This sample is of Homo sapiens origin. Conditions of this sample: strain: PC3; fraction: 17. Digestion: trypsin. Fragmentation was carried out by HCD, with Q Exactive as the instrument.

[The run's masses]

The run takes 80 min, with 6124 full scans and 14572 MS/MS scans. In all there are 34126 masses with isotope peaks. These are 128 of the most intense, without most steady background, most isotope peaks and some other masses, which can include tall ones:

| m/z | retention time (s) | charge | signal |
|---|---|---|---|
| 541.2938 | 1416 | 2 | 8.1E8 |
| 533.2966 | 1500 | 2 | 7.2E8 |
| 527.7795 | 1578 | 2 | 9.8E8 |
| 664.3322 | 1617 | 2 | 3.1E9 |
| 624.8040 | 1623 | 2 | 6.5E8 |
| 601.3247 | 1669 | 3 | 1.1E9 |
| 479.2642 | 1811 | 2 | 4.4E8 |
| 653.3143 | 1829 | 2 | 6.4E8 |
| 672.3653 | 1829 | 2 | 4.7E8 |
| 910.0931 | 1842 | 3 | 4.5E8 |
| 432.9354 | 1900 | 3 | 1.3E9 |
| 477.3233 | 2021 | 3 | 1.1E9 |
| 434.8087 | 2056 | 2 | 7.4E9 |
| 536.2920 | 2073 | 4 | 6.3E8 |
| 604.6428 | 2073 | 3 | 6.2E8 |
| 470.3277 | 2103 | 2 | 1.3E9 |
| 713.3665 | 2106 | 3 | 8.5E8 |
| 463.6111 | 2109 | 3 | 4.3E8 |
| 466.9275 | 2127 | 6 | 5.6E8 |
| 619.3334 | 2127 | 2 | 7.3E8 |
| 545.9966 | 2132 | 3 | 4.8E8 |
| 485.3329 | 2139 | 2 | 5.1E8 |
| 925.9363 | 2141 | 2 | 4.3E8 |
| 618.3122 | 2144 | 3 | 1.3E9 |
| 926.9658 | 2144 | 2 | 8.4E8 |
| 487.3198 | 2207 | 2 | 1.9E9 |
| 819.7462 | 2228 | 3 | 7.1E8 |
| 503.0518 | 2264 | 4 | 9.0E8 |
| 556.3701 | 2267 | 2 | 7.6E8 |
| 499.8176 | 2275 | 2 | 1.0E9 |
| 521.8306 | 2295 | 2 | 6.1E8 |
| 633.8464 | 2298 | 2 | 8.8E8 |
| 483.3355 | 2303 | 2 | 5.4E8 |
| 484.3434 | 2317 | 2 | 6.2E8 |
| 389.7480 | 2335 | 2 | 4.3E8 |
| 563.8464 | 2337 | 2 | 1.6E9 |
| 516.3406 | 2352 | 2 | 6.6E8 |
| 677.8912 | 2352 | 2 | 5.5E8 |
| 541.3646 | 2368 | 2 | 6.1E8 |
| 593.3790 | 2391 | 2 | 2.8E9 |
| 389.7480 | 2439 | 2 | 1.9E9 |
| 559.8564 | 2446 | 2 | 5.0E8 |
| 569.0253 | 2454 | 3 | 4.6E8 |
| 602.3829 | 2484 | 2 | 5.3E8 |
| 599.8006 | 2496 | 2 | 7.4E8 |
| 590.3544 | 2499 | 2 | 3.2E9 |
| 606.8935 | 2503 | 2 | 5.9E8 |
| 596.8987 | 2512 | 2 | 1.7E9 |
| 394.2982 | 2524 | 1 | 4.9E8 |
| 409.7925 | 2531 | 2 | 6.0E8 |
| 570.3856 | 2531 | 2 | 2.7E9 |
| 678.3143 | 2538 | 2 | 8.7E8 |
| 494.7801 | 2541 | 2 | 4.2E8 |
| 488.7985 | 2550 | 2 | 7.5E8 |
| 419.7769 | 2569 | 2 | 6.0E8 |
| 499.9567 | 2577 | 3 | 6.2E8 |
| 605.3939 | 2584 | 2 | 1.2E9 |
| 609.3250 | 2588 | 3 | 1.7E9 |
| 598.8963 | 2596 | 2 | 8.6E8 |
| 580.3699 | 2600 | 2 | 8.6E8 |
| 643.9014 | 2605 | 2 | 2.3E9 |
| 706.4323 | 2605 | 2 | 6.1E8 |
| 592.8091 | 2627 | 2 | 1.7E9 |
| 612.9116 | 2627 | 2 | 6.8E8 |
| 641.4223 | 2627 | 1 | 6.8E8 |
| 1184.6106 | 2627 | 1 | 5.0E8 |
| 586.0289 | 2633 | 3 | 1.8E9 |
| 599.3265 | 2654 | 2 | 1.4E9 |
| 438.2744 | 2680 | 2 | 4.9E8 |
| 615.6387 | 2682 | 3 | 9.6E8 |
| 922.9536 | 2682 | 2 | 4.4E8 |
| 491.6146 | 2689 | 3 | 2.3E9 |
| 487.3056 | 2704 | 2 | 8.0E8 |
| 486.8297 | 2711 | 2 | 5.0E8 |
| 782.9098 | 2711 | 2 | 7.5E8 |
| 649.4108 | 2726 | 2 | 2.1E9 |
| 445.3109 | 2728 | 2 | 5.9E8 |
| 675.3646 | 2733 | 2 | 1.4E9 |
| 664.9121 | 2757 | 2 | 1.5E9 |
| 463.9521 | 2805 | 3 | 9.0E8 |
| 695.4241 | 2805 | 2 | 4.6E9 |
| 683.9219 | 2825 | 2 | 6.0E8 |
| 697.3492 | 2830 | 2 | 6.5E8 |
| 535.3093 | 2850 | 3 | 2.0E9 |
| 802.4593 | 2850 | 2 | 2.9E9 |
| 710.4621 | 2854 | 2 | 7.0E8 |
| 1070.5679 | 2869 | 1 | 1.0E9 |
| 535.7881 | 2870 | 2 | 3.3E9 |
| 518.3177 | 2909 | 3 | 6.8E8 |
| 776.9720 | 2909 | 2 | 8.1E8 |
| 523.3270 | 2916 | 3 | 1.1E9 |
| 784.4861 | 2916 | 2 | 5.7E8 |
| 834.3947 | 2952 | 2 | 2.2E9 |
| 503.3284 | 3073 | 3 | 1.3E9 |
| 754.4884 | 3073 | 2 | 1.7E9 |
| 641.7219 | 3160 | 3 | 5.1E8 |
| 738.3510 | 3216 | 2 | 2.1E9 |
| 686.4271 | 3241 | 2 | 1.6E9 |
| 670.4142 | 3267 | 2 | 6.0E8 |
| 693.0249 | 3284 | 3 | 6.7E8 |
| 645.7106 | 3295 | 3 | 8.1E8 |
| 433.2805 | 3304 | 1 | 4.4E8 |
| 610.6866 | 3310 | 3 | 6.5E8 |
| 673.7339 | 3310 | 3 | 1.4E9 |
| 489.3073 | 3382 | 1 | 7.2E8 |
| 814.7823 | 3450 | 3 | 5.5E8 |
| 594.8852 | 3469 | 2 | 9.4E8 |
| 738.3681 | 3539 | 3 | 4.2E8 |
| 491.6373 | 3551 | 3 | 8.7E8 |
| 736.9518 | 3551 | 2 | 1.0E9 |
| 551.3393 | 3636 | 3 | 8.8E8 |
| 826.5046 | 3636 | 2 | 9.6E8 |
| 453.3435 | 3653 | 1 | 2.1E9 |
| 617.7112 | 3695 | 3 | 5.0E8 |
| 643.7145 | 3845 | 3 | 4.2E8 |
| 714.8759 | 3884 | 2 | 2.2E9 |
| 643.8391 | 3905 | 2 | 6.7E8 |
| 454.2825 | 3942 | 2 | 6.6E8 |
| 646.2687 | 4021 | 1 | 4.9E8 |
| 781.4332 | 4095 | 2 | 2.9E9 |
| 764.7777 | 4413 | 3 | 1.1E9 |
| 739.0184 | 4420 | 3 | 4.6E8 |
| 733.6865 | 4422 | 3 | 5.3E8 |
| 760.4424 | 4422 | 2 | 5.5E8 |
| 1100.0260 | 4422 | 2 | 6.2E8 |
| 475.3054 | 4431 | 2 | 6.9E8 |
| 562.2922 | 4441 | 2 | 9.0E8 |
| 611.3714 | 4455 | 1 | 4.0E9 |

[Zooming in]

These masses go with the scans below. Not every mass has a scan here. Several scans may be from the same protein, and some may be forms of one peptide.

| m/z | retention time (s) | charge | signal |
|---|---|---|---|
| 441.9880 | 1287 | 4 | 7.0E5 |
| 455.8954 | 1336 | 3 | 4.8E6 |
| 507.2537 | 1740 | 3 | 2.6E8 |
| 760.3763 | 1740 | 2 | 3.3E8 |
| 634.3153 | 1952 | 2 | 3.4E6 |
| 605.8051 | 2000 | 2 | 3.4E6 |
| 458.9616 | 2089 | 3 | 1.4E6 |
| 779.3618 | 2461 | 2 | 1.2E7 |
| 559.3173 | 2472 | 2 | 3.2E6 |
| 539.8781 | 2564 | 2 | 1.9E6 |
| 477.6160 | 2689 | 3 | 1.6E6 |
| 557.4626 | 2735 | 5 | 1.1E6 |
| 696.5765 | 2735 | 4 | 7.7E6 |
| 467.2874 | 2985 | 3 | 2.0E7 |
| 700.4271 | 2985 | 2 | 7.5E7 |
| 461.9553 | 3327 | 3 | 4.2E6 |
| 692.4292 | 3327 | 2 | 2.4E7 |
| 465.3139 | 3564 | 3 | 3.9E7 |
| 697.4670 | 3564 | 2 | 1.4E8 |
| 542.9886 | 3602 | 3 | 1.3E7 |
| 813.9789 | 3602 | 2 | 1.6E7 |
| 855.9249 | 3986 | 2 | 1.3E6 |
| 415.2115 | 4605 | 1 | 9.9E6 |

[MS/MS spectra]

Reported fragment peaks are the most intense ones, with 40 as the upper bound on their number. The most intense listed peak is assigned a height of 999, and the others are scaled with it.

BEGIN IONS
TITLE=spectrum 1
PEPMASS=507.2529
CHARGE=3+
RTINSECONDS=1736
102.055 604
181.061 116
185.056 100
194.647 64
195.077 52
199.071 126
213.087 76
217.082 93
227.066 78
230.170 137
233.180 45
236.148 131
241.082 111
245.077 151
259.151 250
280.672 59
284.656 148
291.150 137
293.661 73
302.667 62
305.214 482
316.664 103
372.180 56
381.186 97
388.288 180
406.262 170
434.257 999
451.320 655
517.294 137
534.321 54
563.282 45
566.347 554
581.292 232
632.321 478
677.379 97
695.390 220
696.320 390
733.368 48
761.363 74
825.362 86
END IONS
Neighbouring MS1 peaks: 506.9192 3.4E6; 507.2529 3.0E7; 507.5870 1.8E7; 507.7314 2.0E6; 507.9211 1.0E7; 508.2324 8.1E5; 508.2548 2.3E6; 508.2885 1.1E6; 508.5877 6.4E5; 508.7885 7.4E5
Proposed peptide: (tmtpro)-EM(ox)DEEDK(tmtpro) (0.99)
From: Translation machinery-associated protein 7 (TMA7, Q9Y2S6)
Peak annotations: 102.055 is imm. E; 217.082 is internal DE-CO; 227.066 is internal DE-H2O; 245.077 is internal DE; 305.214 is tag ion; 406.262 is a1; 434.257 is b1; 451.320 is y1; 517.294 is b2-CH4SO; 563.282 is b2-H2O; 566.347 is y2; 581.292 is b2; 632.321 is b3-CH4SO; 677.379 is y3-H2O; 695.390 is y3; 696.320 is b3; 761.363 is b4-CH4SO; 825.362 is b4

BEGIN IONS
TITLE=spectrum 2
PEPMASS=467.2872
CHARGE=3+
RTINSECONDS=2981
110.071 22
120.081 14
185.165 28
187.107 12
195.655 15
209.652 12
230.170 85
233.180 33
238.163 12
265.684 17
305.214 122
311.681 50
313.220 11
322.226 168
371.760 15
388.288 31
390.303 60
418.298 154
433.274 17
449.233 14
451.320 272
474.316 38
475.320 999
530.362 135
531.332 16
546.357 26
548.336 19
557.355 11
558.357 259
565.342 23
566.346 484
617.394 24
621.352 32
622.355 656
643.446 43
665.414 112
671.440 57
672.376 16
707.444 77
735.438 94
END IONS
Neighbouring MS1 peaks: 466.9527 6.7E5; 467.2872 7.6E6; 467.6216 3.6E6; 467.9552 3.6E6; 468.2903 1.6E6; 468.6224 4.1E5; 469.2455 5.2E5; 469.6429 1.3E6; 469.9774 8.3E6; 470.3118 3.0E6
Proposed peptide: (tmtpro)-LGM(ox)IVDK(tmtpro) (0.99)
From: a variant or close relative of Calumenin (CALU, O43852)
Peak annotations: 305.214 is tag ion; 390.303 is a1; 418.298 is b1; 451.320 is y1; 475.320 is b2; 548.336 is y2-H2O; 558.357 is b3-CH4SO; 566.346 is y2; 622.355 is b3; 665.414 is y3; 671.440 is b4-CH4SO; 707.444 is a4; 735.438 is b4

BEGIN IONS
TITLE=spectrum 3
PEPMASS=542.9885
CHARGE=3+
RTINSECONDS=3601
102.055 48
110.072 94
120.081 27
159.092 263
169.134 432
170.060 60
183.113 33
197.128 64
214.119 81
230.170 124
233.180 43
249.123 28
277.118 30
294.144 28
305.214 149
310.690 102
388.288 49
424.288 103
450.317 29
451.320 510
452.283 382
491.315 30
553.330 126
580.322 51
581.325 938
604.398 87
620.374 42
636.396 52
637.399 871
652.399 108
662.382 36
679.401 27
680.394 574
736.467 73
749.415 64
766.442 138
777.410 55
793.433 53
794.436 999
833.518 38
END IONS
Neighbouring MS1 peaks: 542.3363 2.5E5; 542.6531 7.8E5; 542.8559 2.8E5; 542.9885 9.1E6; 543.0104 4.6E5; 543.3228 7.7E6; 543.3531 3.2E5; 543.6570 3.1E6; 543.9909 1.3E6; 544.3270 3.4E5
Proposed peptide: (tmtpro)-FEVNPVWK(tmtpro) (0.99)
From: CTP synthase 1 (CTPS1, P17812)
Peak annotations: 102.055 is imm. E; 120.081 is imm. F; 159.092 is imm. W; 169.134 is internal PV-CO; 197.128 is internal PV; 214.119 is internal VN; 305.214 is tag ion; 310.690 is y2-NH3++; 424.288 is a1; 451.320 is y1; 452.283 is b1; 553.330 is a2; 581.325 is b2; 620.374 is y2-NH3; 637.399 is y2; 652.399 is a3; 662.382 is b3-H2O; 680.394 is b3; 736.467 is y3; 766.442 is a4; 777.410 is b4-NH3; 794.436 is b4; 833.518 is y4

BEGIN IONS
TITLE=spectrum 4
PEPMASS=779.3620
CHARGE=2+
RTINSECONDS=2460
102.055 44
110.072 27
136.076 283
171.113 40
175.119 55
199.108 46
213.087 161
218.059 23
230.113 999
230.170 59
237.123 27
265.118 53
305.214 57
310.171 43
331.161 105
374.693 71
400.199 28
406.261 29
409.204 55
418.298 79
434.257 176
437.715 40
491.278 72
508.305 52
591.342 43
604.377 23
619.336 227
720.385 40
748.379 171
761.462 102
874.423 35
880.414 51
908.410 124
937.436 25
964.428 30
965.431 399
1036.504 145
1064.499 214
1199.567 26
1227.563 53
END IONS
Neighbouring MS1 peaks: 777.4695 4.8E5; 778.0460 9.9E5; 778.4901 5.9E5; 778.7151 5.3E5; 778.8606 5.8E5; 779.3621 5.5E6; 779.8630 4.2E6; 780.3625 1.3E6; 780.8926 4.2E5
Proposed peptide: (tmtpro)-EGQEC(cam)GVYTPN (0.99)
From: Insulin-like growth factor-binding protein 6 (IGFBP6, P24592)
Peak annotations: 102.055 is imm. E; 136.076 is imm. Y; 171.113 is internal TP-CO; 199.108 is internal TP; 213.087 is y2-NH3; 218.059 is internal C(cam)G; 230.113 is y2; 237.123 is internal YT-CO; 265.118 is internal YT; 305.214 is tag ion; 331.161 is y3; 406.261 is a1; 434.257 is b1; 491.278 is b2; 591.342 is a3; 619.336 is b3; 720.385 is a4; 748.379 is b4; 880.414 is a5; 908.410 is b5; 937.436 is a6; 965.431 is b6; 1036.504 is a7; 1064.499 is b7; 1199.567 is a8; 1227.563 is b8

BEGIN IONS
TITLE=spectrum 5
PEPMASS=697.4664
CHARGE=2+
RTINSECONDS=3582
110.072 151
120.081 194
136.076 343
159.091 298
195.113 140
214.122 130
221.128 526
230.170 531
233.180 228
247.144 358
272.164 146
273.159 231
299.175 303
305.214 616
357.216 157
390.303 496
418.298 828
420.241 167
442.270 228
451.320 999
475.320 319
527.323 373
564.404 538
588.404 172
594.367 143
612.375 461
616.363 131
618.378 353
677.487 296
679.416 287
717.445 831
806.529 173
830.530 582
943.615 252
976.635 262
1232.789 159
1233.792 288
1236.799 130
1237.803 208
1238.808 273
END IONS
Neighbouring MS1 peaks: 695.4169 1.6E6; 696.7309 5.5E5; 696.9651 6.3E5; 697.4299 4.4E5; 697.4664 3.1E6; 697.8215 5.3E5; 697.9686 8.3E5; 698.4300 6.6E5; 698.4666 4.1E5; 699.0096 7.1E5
Proposed peptide: (tmtpro)-IGIEIIK(tmtpro) (0.90)
Peak annotations: 305.214 is tag ion; 390.303 is a1; 418.298 is b1; 451.320 is y1; 475.320 is b2; 564.404 is y2; 588.404 is b3; 677.487 is y3; 717.445 is b4; 806.529 is y4; 830.530 is b5; 943.615 is b6; 976.635 is y6

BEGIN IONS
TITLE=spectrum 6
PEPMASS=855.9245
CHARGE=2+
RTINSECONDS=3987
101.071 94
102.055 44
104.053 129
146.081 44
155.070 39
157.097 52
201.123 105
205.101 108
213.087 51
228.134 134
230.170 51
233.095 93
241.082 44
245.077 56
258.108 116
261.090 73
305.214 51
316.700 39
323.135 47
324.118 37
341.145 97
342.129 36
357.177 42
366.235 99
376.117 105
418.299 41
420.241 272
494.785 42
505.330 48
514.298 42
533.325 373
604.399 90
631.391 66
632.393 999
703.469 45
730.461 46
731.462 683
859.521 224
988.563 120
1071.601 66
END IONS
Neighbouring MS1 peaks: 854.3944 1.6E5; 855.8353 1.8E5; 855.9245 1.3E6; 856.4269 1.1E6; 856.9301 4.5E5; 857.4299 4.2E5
Proposed peptide: (tmtpro)-DIVVQETMEDID (0.99)
From: Calumenin (CALU, O43852)
Peak annotations: 101.071 is imm. Q; 102.055 is imm. E; 104.053 is imm. M; 205.101 is internal TM-CO; 228.134 is internal VQ; 233.095 is internal TM; 245.077 is internal ED; 258.108 is internal QE; 261.090 is internal ME; 305.214 is tag ion; 357.177 is internal VQE; 376.117 is internal MED; 420.241 is b1; 505.330 is a2; 533.325 is b2; 604.399 is a3; 632.393 is b3; 703.469 is a4; 731.462 is b4; 859.521 is b5; 988.563 is b6; 1071.601 is b7-H2O

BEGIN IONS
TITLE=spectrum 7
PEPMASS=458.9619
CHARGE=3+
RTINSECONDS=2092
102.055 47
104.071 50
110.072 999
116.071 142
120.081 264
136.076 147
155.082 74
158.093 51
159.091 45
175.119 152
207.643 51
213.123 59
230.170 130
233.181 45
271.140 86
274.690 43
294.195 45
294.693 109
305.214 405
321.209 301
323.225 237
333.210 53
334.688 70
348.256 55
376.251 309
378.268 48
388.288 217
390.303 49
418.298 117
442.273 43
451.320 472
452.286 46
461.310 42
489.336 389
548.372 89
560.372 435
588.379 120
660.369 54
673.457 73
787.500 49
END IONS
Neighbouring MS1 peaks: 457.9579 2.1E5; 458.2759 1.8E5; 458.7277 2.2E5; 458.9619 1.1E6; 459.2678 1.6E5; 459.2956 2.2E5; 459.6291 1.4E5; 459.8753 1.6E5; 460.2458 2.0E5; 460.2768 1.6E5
Proposed peptide: (tmtpro)-ALAINHK(tmtpro) (0.99)
From: CTP synthase 1 (CTPS1, P17812) (or a close relative)
Peak annotations: 110.072 is imm. H; 294.693 is y2++; 305.214 is tag ion; 348.256 is a1; 376.251 is b1; 451.320 is y1; 489.336 is b2; 560.372 is b3; 588.379 is y2; 673.457 is b4; 787.500 is b5

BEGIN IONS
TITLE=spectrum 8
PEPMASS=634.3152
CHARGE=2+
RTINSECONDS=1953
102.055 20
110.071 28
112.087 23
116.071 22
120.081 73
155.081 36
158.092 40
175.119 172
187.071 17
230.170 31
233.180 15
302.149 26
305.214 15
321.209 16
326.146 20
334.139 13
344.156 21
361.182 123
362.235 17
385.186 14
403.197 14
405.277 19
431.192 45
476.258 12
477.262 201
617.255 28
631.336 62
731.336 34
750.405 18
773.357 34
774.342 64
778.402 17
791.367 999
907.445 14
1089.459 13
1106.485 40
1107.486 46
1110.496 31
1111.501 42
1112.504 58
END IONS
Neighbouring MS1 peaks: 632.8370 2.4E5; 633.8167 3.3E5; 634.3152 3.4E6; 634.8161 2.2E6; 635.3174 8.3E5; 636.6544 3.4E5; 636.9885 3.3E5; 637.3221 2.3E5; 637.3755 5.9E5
Proposed peptide: (tmtpro)-GDPGFEGER (0.99)
From: Collagen alpha-1(VI) chain (COL6A1, P12109)
Peak annotations: 102.055 is imm. E; 112.087 is imm. R-NH3; 120.081 is imm. F; 155.081 is internal PG; 158.092 is y1-NH3; 175.119 is y1; 187.071 is internal EG; 302.149 is internal PGF; 305.214 is tag ion; 334.139 is internal GFE; 344.156 is y3-NH3; 361.182 is y3; 362.235 is b1; 431.192 is internal PGFE; 477.262 is b2; 617.255 is internal PGFEGE; 631.336 is b4; 750.405 is a5; 773.357 is y7-H2O; 774.342 is y7-NH3; 778.402 is b5; 791.367 is y7; 907.445 is b6

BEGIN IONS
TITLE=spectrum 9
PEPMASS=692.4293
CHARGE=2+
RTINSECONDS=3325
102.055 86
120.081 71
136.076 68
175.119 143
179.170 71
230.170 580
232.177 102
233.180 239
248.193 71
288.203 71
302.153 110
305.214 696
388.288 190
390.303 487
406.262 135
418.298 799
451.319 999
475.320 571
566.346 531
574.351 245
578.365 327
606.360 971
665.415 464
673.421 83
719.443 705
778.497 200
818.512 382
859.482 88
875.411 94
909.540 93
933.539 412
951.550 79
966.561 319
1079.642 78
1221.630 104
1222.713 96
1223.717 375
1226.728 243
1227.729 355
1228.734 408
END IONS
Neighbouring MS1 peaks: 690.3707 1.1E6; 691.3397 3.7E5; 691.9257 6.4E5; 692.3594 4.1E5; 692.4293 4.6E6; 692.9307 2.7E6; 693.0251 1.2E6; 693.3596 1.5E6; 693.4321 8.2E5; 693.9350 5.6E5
Relative to scan 2, the neutral mass is about 16.00 Da lighter. The peaks in common include that scan's b1, b2, y1, y2 and y3. Shifted by that mass: scan 2's b3 to 606.360, b4 to 719.443.
Proposed peptide: (tmtpro)-LGMIVDK(tmtpro) (0.99)
From: a variant or close relative of Calumenin (CALU, O43852)
Peak annotations: 302.153 is internal GMI; 305.214 is tag ion; 390.303 is a1; 418.298 is b1; 451.319 is y1; 475.320 is b2; 566.346 is y2; 578.365 is a3; 606.360 is b3; 665.415 is y3; 719.443 is b4; 778.497 is y4; 818.512 is b5; 909.540 is y5; 933.539 is b6; 966.561 is y6

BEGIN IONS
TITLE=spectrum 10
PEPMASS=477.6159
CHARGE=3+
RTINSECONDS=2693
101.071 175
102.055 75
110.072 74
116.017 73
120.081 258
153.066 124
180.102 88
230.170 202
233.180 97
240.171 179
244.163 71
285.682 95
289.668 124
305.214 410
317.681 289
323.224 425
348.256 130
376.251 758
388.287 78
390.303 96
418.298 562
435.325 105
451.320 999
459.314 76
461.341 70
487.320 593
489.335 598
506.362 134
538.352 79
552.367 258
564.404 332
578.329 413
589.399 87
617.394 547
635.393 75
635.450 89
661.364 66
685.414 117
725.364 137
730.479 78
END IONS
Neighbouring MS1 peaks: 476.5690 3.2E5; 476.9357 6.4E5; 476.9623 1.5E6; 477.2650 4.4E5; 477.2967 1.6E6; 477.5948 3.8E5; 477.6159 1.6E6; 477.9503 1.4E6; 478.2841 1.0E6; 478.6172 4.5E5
Proposed peptide: (tmtpro)-LC(cam)M(ox)AALK(tmtpro) (0.99)
From: Vitamin D-binding protein (GC, Q3MHN5, Bos taurus), a common contaminant
Peak annotations: 305.214 is tag ion; 390.303 is a1; 418.298 is b1; 451.320 is y1; 564.404 is y2; 578.329 is b2; 661.364 is b3-CH4SO; 725.364 is b3

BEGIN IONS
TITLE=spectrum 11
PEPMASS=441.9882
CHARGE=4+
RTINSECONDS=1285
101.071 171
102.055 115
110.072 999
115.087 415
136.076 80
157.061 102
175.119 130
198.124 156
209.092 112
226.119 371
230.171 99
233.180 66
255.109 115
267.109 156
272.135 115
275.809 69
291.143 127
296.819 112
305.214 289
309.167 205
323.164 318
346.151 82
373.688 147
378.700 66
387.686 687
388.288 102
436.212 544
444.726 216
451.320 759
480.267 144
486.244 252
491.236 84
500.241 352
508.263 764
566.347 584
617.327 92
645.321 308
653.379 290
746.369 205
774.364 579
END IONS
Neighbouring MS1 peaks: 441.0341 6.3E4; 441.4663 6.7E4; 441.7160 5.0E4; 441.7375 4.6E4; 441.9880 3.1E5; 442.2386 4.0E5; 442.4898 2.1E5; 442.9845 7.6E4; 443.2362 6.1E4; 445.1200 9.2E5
Proposed peptide: DRVHHEPQLSDK(tmtpro) (0.99)
From: Calumenin (CALU, O43852)
Peak annotations: 101.071 is imm. Q; 102.055 is imm. E; 110.072 is imm. H; 198.124 is internal PQ-CO; 226.119 is internal PQ; 255.109 is b2-NH3; 267.109 is internal HE; 272.135 is b2; 291.143 is b7+++; 305.214 is tag ion; 323.164 is b5++; 387.686 is b6++; 436.212 is b7++; 451.320 is y1; 480.267 is a4; 491.236 is b4-NH3; 500.241 is b8++; 508.263 is b4; 566.347 is y2; 617.327 is a5; 645.321 is b5; 653.379 is y3; 746.369 is a6; 774.364 is b6

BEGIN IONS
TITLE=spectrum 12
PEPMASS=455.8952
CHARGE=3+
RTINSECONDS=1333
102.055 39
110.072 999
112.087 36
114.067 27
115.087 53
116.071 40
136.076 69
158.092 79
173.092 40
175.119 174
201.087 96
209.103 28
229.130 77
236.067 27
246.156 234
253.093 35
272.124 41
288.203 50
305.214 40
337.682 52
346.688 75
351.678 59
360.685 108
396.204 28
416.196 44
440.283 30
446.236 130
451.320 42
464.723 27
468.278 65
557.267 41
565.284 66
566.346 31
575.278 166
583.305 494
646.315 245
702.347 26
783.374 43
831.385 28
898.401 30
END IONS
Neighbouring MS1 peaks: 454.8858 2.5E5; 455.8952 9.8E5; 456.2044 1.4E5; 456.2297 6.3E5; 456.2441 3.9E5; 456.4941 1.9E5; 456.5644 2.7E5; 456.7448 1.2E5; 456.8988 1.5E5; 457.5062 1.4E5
Proposed peptide: (tmtpro)-YDHAEAEAR (0.99)
From: Calumenin (CALU, O43852)
Peak annotations: 102.055 is imm. E; 110.072 is imm. H; 112.087 is imm. R-NH3; 136.076 is imm. Y; 158.092 is y1-NH3; 173.092 is internal AE-CO; 175.119 is y1; 201.087 is internal AE; 209.103 is internal HA; 229.130 is y2-NH3; 246.156 is y2; 253.093 is internal DH; 272.124 is internal AEA; 305.214 is tag ion; 351.678 is b3-H2O++; 360.685 is b3++; 396.204 is b4++; 440.283 is a1; 446.236 is y4; 468.278 is b1; 557.267 is y5-H2O; 575.278 is y5; 583.305 is b2; 646.315 is y6; 702.347 is b3-H2O; 783.374 is y7; 898.401 is y8

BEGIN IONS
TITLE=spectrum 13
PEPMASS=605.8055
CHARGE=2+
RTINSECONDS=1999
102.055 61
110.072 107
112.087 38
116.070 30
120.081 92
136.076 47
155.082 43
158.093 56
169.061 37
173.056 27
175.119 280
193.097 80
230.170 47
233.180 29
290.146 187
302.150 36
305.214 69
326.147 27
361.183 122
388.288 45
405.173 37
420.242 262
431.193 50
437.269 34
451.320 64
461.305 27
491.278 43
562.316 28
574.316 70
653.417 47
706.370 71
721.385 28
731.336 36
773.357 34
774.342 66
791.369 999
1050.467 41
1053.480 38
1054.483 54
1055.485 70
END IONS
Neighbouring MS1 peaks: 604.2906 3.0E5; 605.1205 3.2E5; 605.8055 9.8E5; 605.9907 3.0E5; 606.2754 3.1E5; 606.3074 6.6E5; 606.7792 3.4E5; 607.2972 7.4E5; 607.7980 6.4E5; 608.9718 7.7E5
Against scan 8, the neutral mass is about 57.02 Da lighter. The peaks in common include that scan's y1, y3 and y7. Moved by the same mass: that scan's b2 to 420.242 (b1 here), b4 to 574.316 (b3 here), b5 to 721.385 (b4 here).
Proposed peptide: (tmtpro)-DPGFEGER (0.98)
From: Collagen alpha-1(VI) chain (COL6A1, P12109)
Peak annotations: 102.055 is imm. E; 112.087 is imm. R-NH3; 120.081 is imm. F; 155.082 is internal PG; 158.093 is y1-NH3; 175.119 is y1; 302.150 is internal PGF; 305.214 is tag ion; 361.183 is y3; 420.242 is b1; 431.193 is internal PGFE; 574.316 is b3; 721.385 is b4; 773.357 is y7-H2O; 774.342 is y7-NH3; 791.369 is y7

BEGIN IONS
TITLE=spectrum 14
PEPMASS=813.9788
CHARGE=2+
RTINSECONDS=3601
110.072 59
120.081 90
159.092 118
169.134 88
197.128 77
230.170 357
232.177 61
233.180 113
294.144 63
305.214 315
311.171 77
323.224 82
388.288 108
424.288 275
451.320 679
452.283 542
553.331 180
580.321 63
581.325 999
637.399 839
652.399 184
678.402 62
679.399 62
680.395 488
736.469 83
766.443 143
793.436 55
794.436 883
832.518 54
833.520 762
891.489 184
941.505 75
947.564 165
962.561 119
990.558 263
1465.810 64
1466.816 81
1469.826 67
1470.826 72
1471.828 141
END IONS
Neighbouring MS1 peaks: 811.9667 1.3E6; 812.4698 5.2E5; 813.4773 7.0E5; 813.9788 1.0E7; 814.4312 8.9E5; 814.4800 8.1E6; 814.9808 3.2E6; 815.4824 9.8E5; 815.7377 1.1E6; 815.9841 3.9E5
The same neutral mass as scan 3, at another charge and at about the same time. The peaks in common include that scan's b1, b2, b3, b4, y1, y2, y3 and y4.
Proposed peptide: (tmtpro)-FEVNPVWK(tmtpro) (0.99)
From: CTP synthase 1 (CTPS1, P17812)
Peak annotations: 120.081 is imm. F; 159.092 is imm. W; 169.134 is internal PV-CO; 197.128 is internal PV; 305.214 is tag ion; 311.171 is internal VNP; 424.288 is a1; 451.320 is y1; 452.283 is b1; 553.331 is a2; 581.325 is b2; 637.399 is y2; 652.399 is a3; 680.395 is b3; 736.469 is y3; 766.443 is a4; 794.436 is b4; 833.520 is y4; 891.489 is b5; 947.564 is y5; 962.561 is a6; 990.558 is b6

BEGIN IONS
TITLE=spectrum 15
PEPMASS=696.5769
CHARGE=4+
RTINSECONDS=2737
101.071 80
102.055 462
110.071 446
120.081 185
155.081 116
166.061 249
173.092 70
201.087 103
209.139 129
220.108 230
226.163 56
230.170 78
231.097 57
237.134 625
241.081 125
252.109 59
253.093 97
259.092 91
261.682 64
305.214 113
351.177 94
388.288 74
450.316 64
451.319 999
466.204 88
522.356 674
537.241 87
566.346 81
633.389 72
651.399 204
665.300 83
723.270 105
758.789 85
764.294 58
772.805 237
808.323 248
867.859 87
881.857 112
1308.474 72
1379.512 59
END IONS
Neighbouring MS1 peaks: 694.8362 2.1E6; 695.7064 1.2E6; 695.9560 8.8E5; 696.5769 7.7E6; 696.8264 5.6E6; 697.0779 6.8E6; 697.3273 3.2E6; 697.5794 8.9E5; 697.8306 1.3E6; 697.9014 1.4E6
Proposed peptide: VHNDAQSFDYDHDAFLGAEEAK(tmtpro) (0.99)
From: Calumenin (CALU, O43852)
Peak annotations: 101.071 is imm. Q; 102.055 is imm. E; 110.071 is imm. H; 120.081 is imm. F; 173.092 is internal AE-CO; 201.087 is internal AE; 209.139 is a2; 226.163 is y1++; 231.097 is internal EE-CO; 237.134 is b2; 241.081 is internal EE-H2O; 252.109 is internal HN; 253.093 is internal DH; 259.092 is internal EE; 261.682 is y2++; 305.214 is tag ion; 351.177 is b3; 451.319 is y1; 466.204 is b4; 522.356 is y2; 537.241 is b5; 633.389 is y3-H2O; 651.399 is y3; 665.300 is b6; 764.294 is b13-NH3++; 772.805 is b13++; 808.323 is b14++; 881.857 is b15++

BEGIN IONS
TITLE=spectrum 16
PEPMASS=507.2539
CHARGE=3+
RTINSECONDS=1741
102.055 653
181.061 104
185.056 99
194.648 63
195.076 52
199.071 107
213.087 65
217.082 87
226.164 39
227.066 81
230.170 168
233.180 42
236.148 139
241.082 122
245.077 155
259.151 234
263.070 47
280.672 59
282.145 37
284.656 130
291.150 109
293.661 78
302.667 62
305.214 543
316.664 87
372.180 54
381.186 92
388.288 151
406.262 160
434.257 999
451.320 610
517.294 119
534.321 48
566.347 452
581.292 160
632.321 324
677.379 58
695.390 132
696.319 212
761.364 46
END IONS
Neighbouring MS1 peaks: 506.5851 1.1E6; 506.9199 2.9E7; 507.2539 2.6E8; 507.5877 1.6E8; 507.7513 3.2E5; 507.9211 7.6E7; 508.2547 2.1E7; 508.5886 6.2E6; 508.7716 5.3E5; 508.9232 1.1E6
The same precursor as scan 1 and at about the same time. Recurring here: that scan's b1, b2, b3, y1, y2 and y3.
Proposed peptide: (tmtpro)-EM(ox)DEEDK(tmtpro) (0.99)
From: Translation machinery-associated protein 7 (TMA7, Q9Y2S6)
Peak annotations: 102.055 is imm. E; 217.082 is internal DE-CO; 226.164 is y1++; 227.066 is internal DE-H2O; 245.077 is internal DE; 263.070 is internal M(ox)D; 305.214 is tag ion; 406.262 is a1; 434.257 is b1; 451.320 is y1; 517.294 is b2-CH4SO; 566.347 is y2; 581.292 is b2; 632.321 is b3-CH4SO; 677.379 is y3-H2O; 695.390 is y3; 696.319 is b3; 761.364 is b4-CH4SO

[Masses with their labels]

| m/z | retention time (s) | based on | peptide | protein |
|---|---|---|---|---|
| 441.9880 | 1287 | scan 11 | DRVHHEPQLSDK(tmtpro) | CALU |
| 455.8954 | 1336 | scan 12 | (tmtpro)-YDHAEAEAR | CALU |
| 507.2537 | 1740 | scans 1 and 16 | (tmtpro)-EM(ox)DEEDK(tmtpro) | TMA7 |
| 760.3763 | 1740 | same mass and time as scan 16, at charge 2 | (tmtpro)-EM(ox)DEEDK(tmtpro) | TMA7 |
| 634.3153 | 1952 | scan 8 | (tmtpro)-GDPGFEGER | COL6A1 |
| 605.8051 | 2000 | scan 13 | (tmtpro)-DPGFEGER | COL6A1 |
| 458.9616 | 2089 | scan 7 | (tmtpro)-ALAINHK(tmtpro) | CTPS1 (or a close relative) |
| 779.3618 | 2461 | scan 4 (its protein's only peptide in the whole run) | (tmtpro)-EGQEC(cam)GVYTPN | IGFBP6 (rests on one peptide) |
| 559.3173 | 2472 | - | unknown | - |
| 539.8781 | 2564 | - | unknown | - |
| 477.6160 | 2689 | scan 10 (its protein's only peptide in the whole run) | (tmtpro)-LC(cam)M(ox)AALK(tmtpro) | GC of Bos taurus, a contaminant (rests on one peptide) |
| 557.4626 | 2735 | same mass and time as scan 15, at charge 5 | VHNDAQSFDYDHDAFLGAEEAK(tmtpro) | CALU |
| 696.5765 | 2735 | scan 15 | VHNDAQSFDYDHDAFLGAEEAK(tmtpro) | CALU |
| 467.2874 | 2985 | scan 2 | (tmtpro)-LGM(ox)IVDK(tmtpro) | a variant or close relative of CALU |
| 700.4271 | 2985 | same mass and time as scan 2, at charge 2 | (tmtpro)-LGM(ox)IVDK(tmtpro) | a variant or close relative of CALU |
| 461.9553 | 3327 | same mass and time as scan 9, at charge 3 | (tmtpro)-LGMIVDK(tmtpro) | a variant or close relative of CALU |
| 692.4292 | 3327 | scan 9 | (tmtpro)-LGMIVDK(tmtpro) | a variant or close relative of CALU |
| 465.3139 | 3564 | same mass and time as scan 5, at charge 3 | (tmtpro)-IGIEIIK(tmtpro) | - |
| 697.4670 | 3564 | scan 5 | (tmtpro)-IGIEIIK(tmtpro) | - |
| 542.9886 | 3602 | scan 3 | (tmtpro)-FEVNPVWK(tmtpro) | CTPS1 |
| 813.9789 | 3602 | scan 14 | (tmtpro)-FEVNPVWK(tmtpro) | CTPS1 |
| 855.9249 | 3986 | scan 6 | (tmtpro)-DIVVQETMEDID | CALU |
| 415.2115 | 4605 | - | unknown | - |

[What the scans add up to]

- Scans 2, 6, 9, 11, 12 and 15: 5 peptides of Calumenin (CALU, O43852) or of its close relatives.
- Scans 3, 7 and 14: 2 peptides of CTP synthase 1 (CTPS1, P17812). These scans cover residues 325-331 and 482-489 of its 591 residues. 1 of the peptides could also come from a close relative.
- Scans 8 and 13: 2 peptides of Collagen alpha-1(VI) chain (COL6A1, P12109). These scans cover residues 263-271 of its 1028 residues.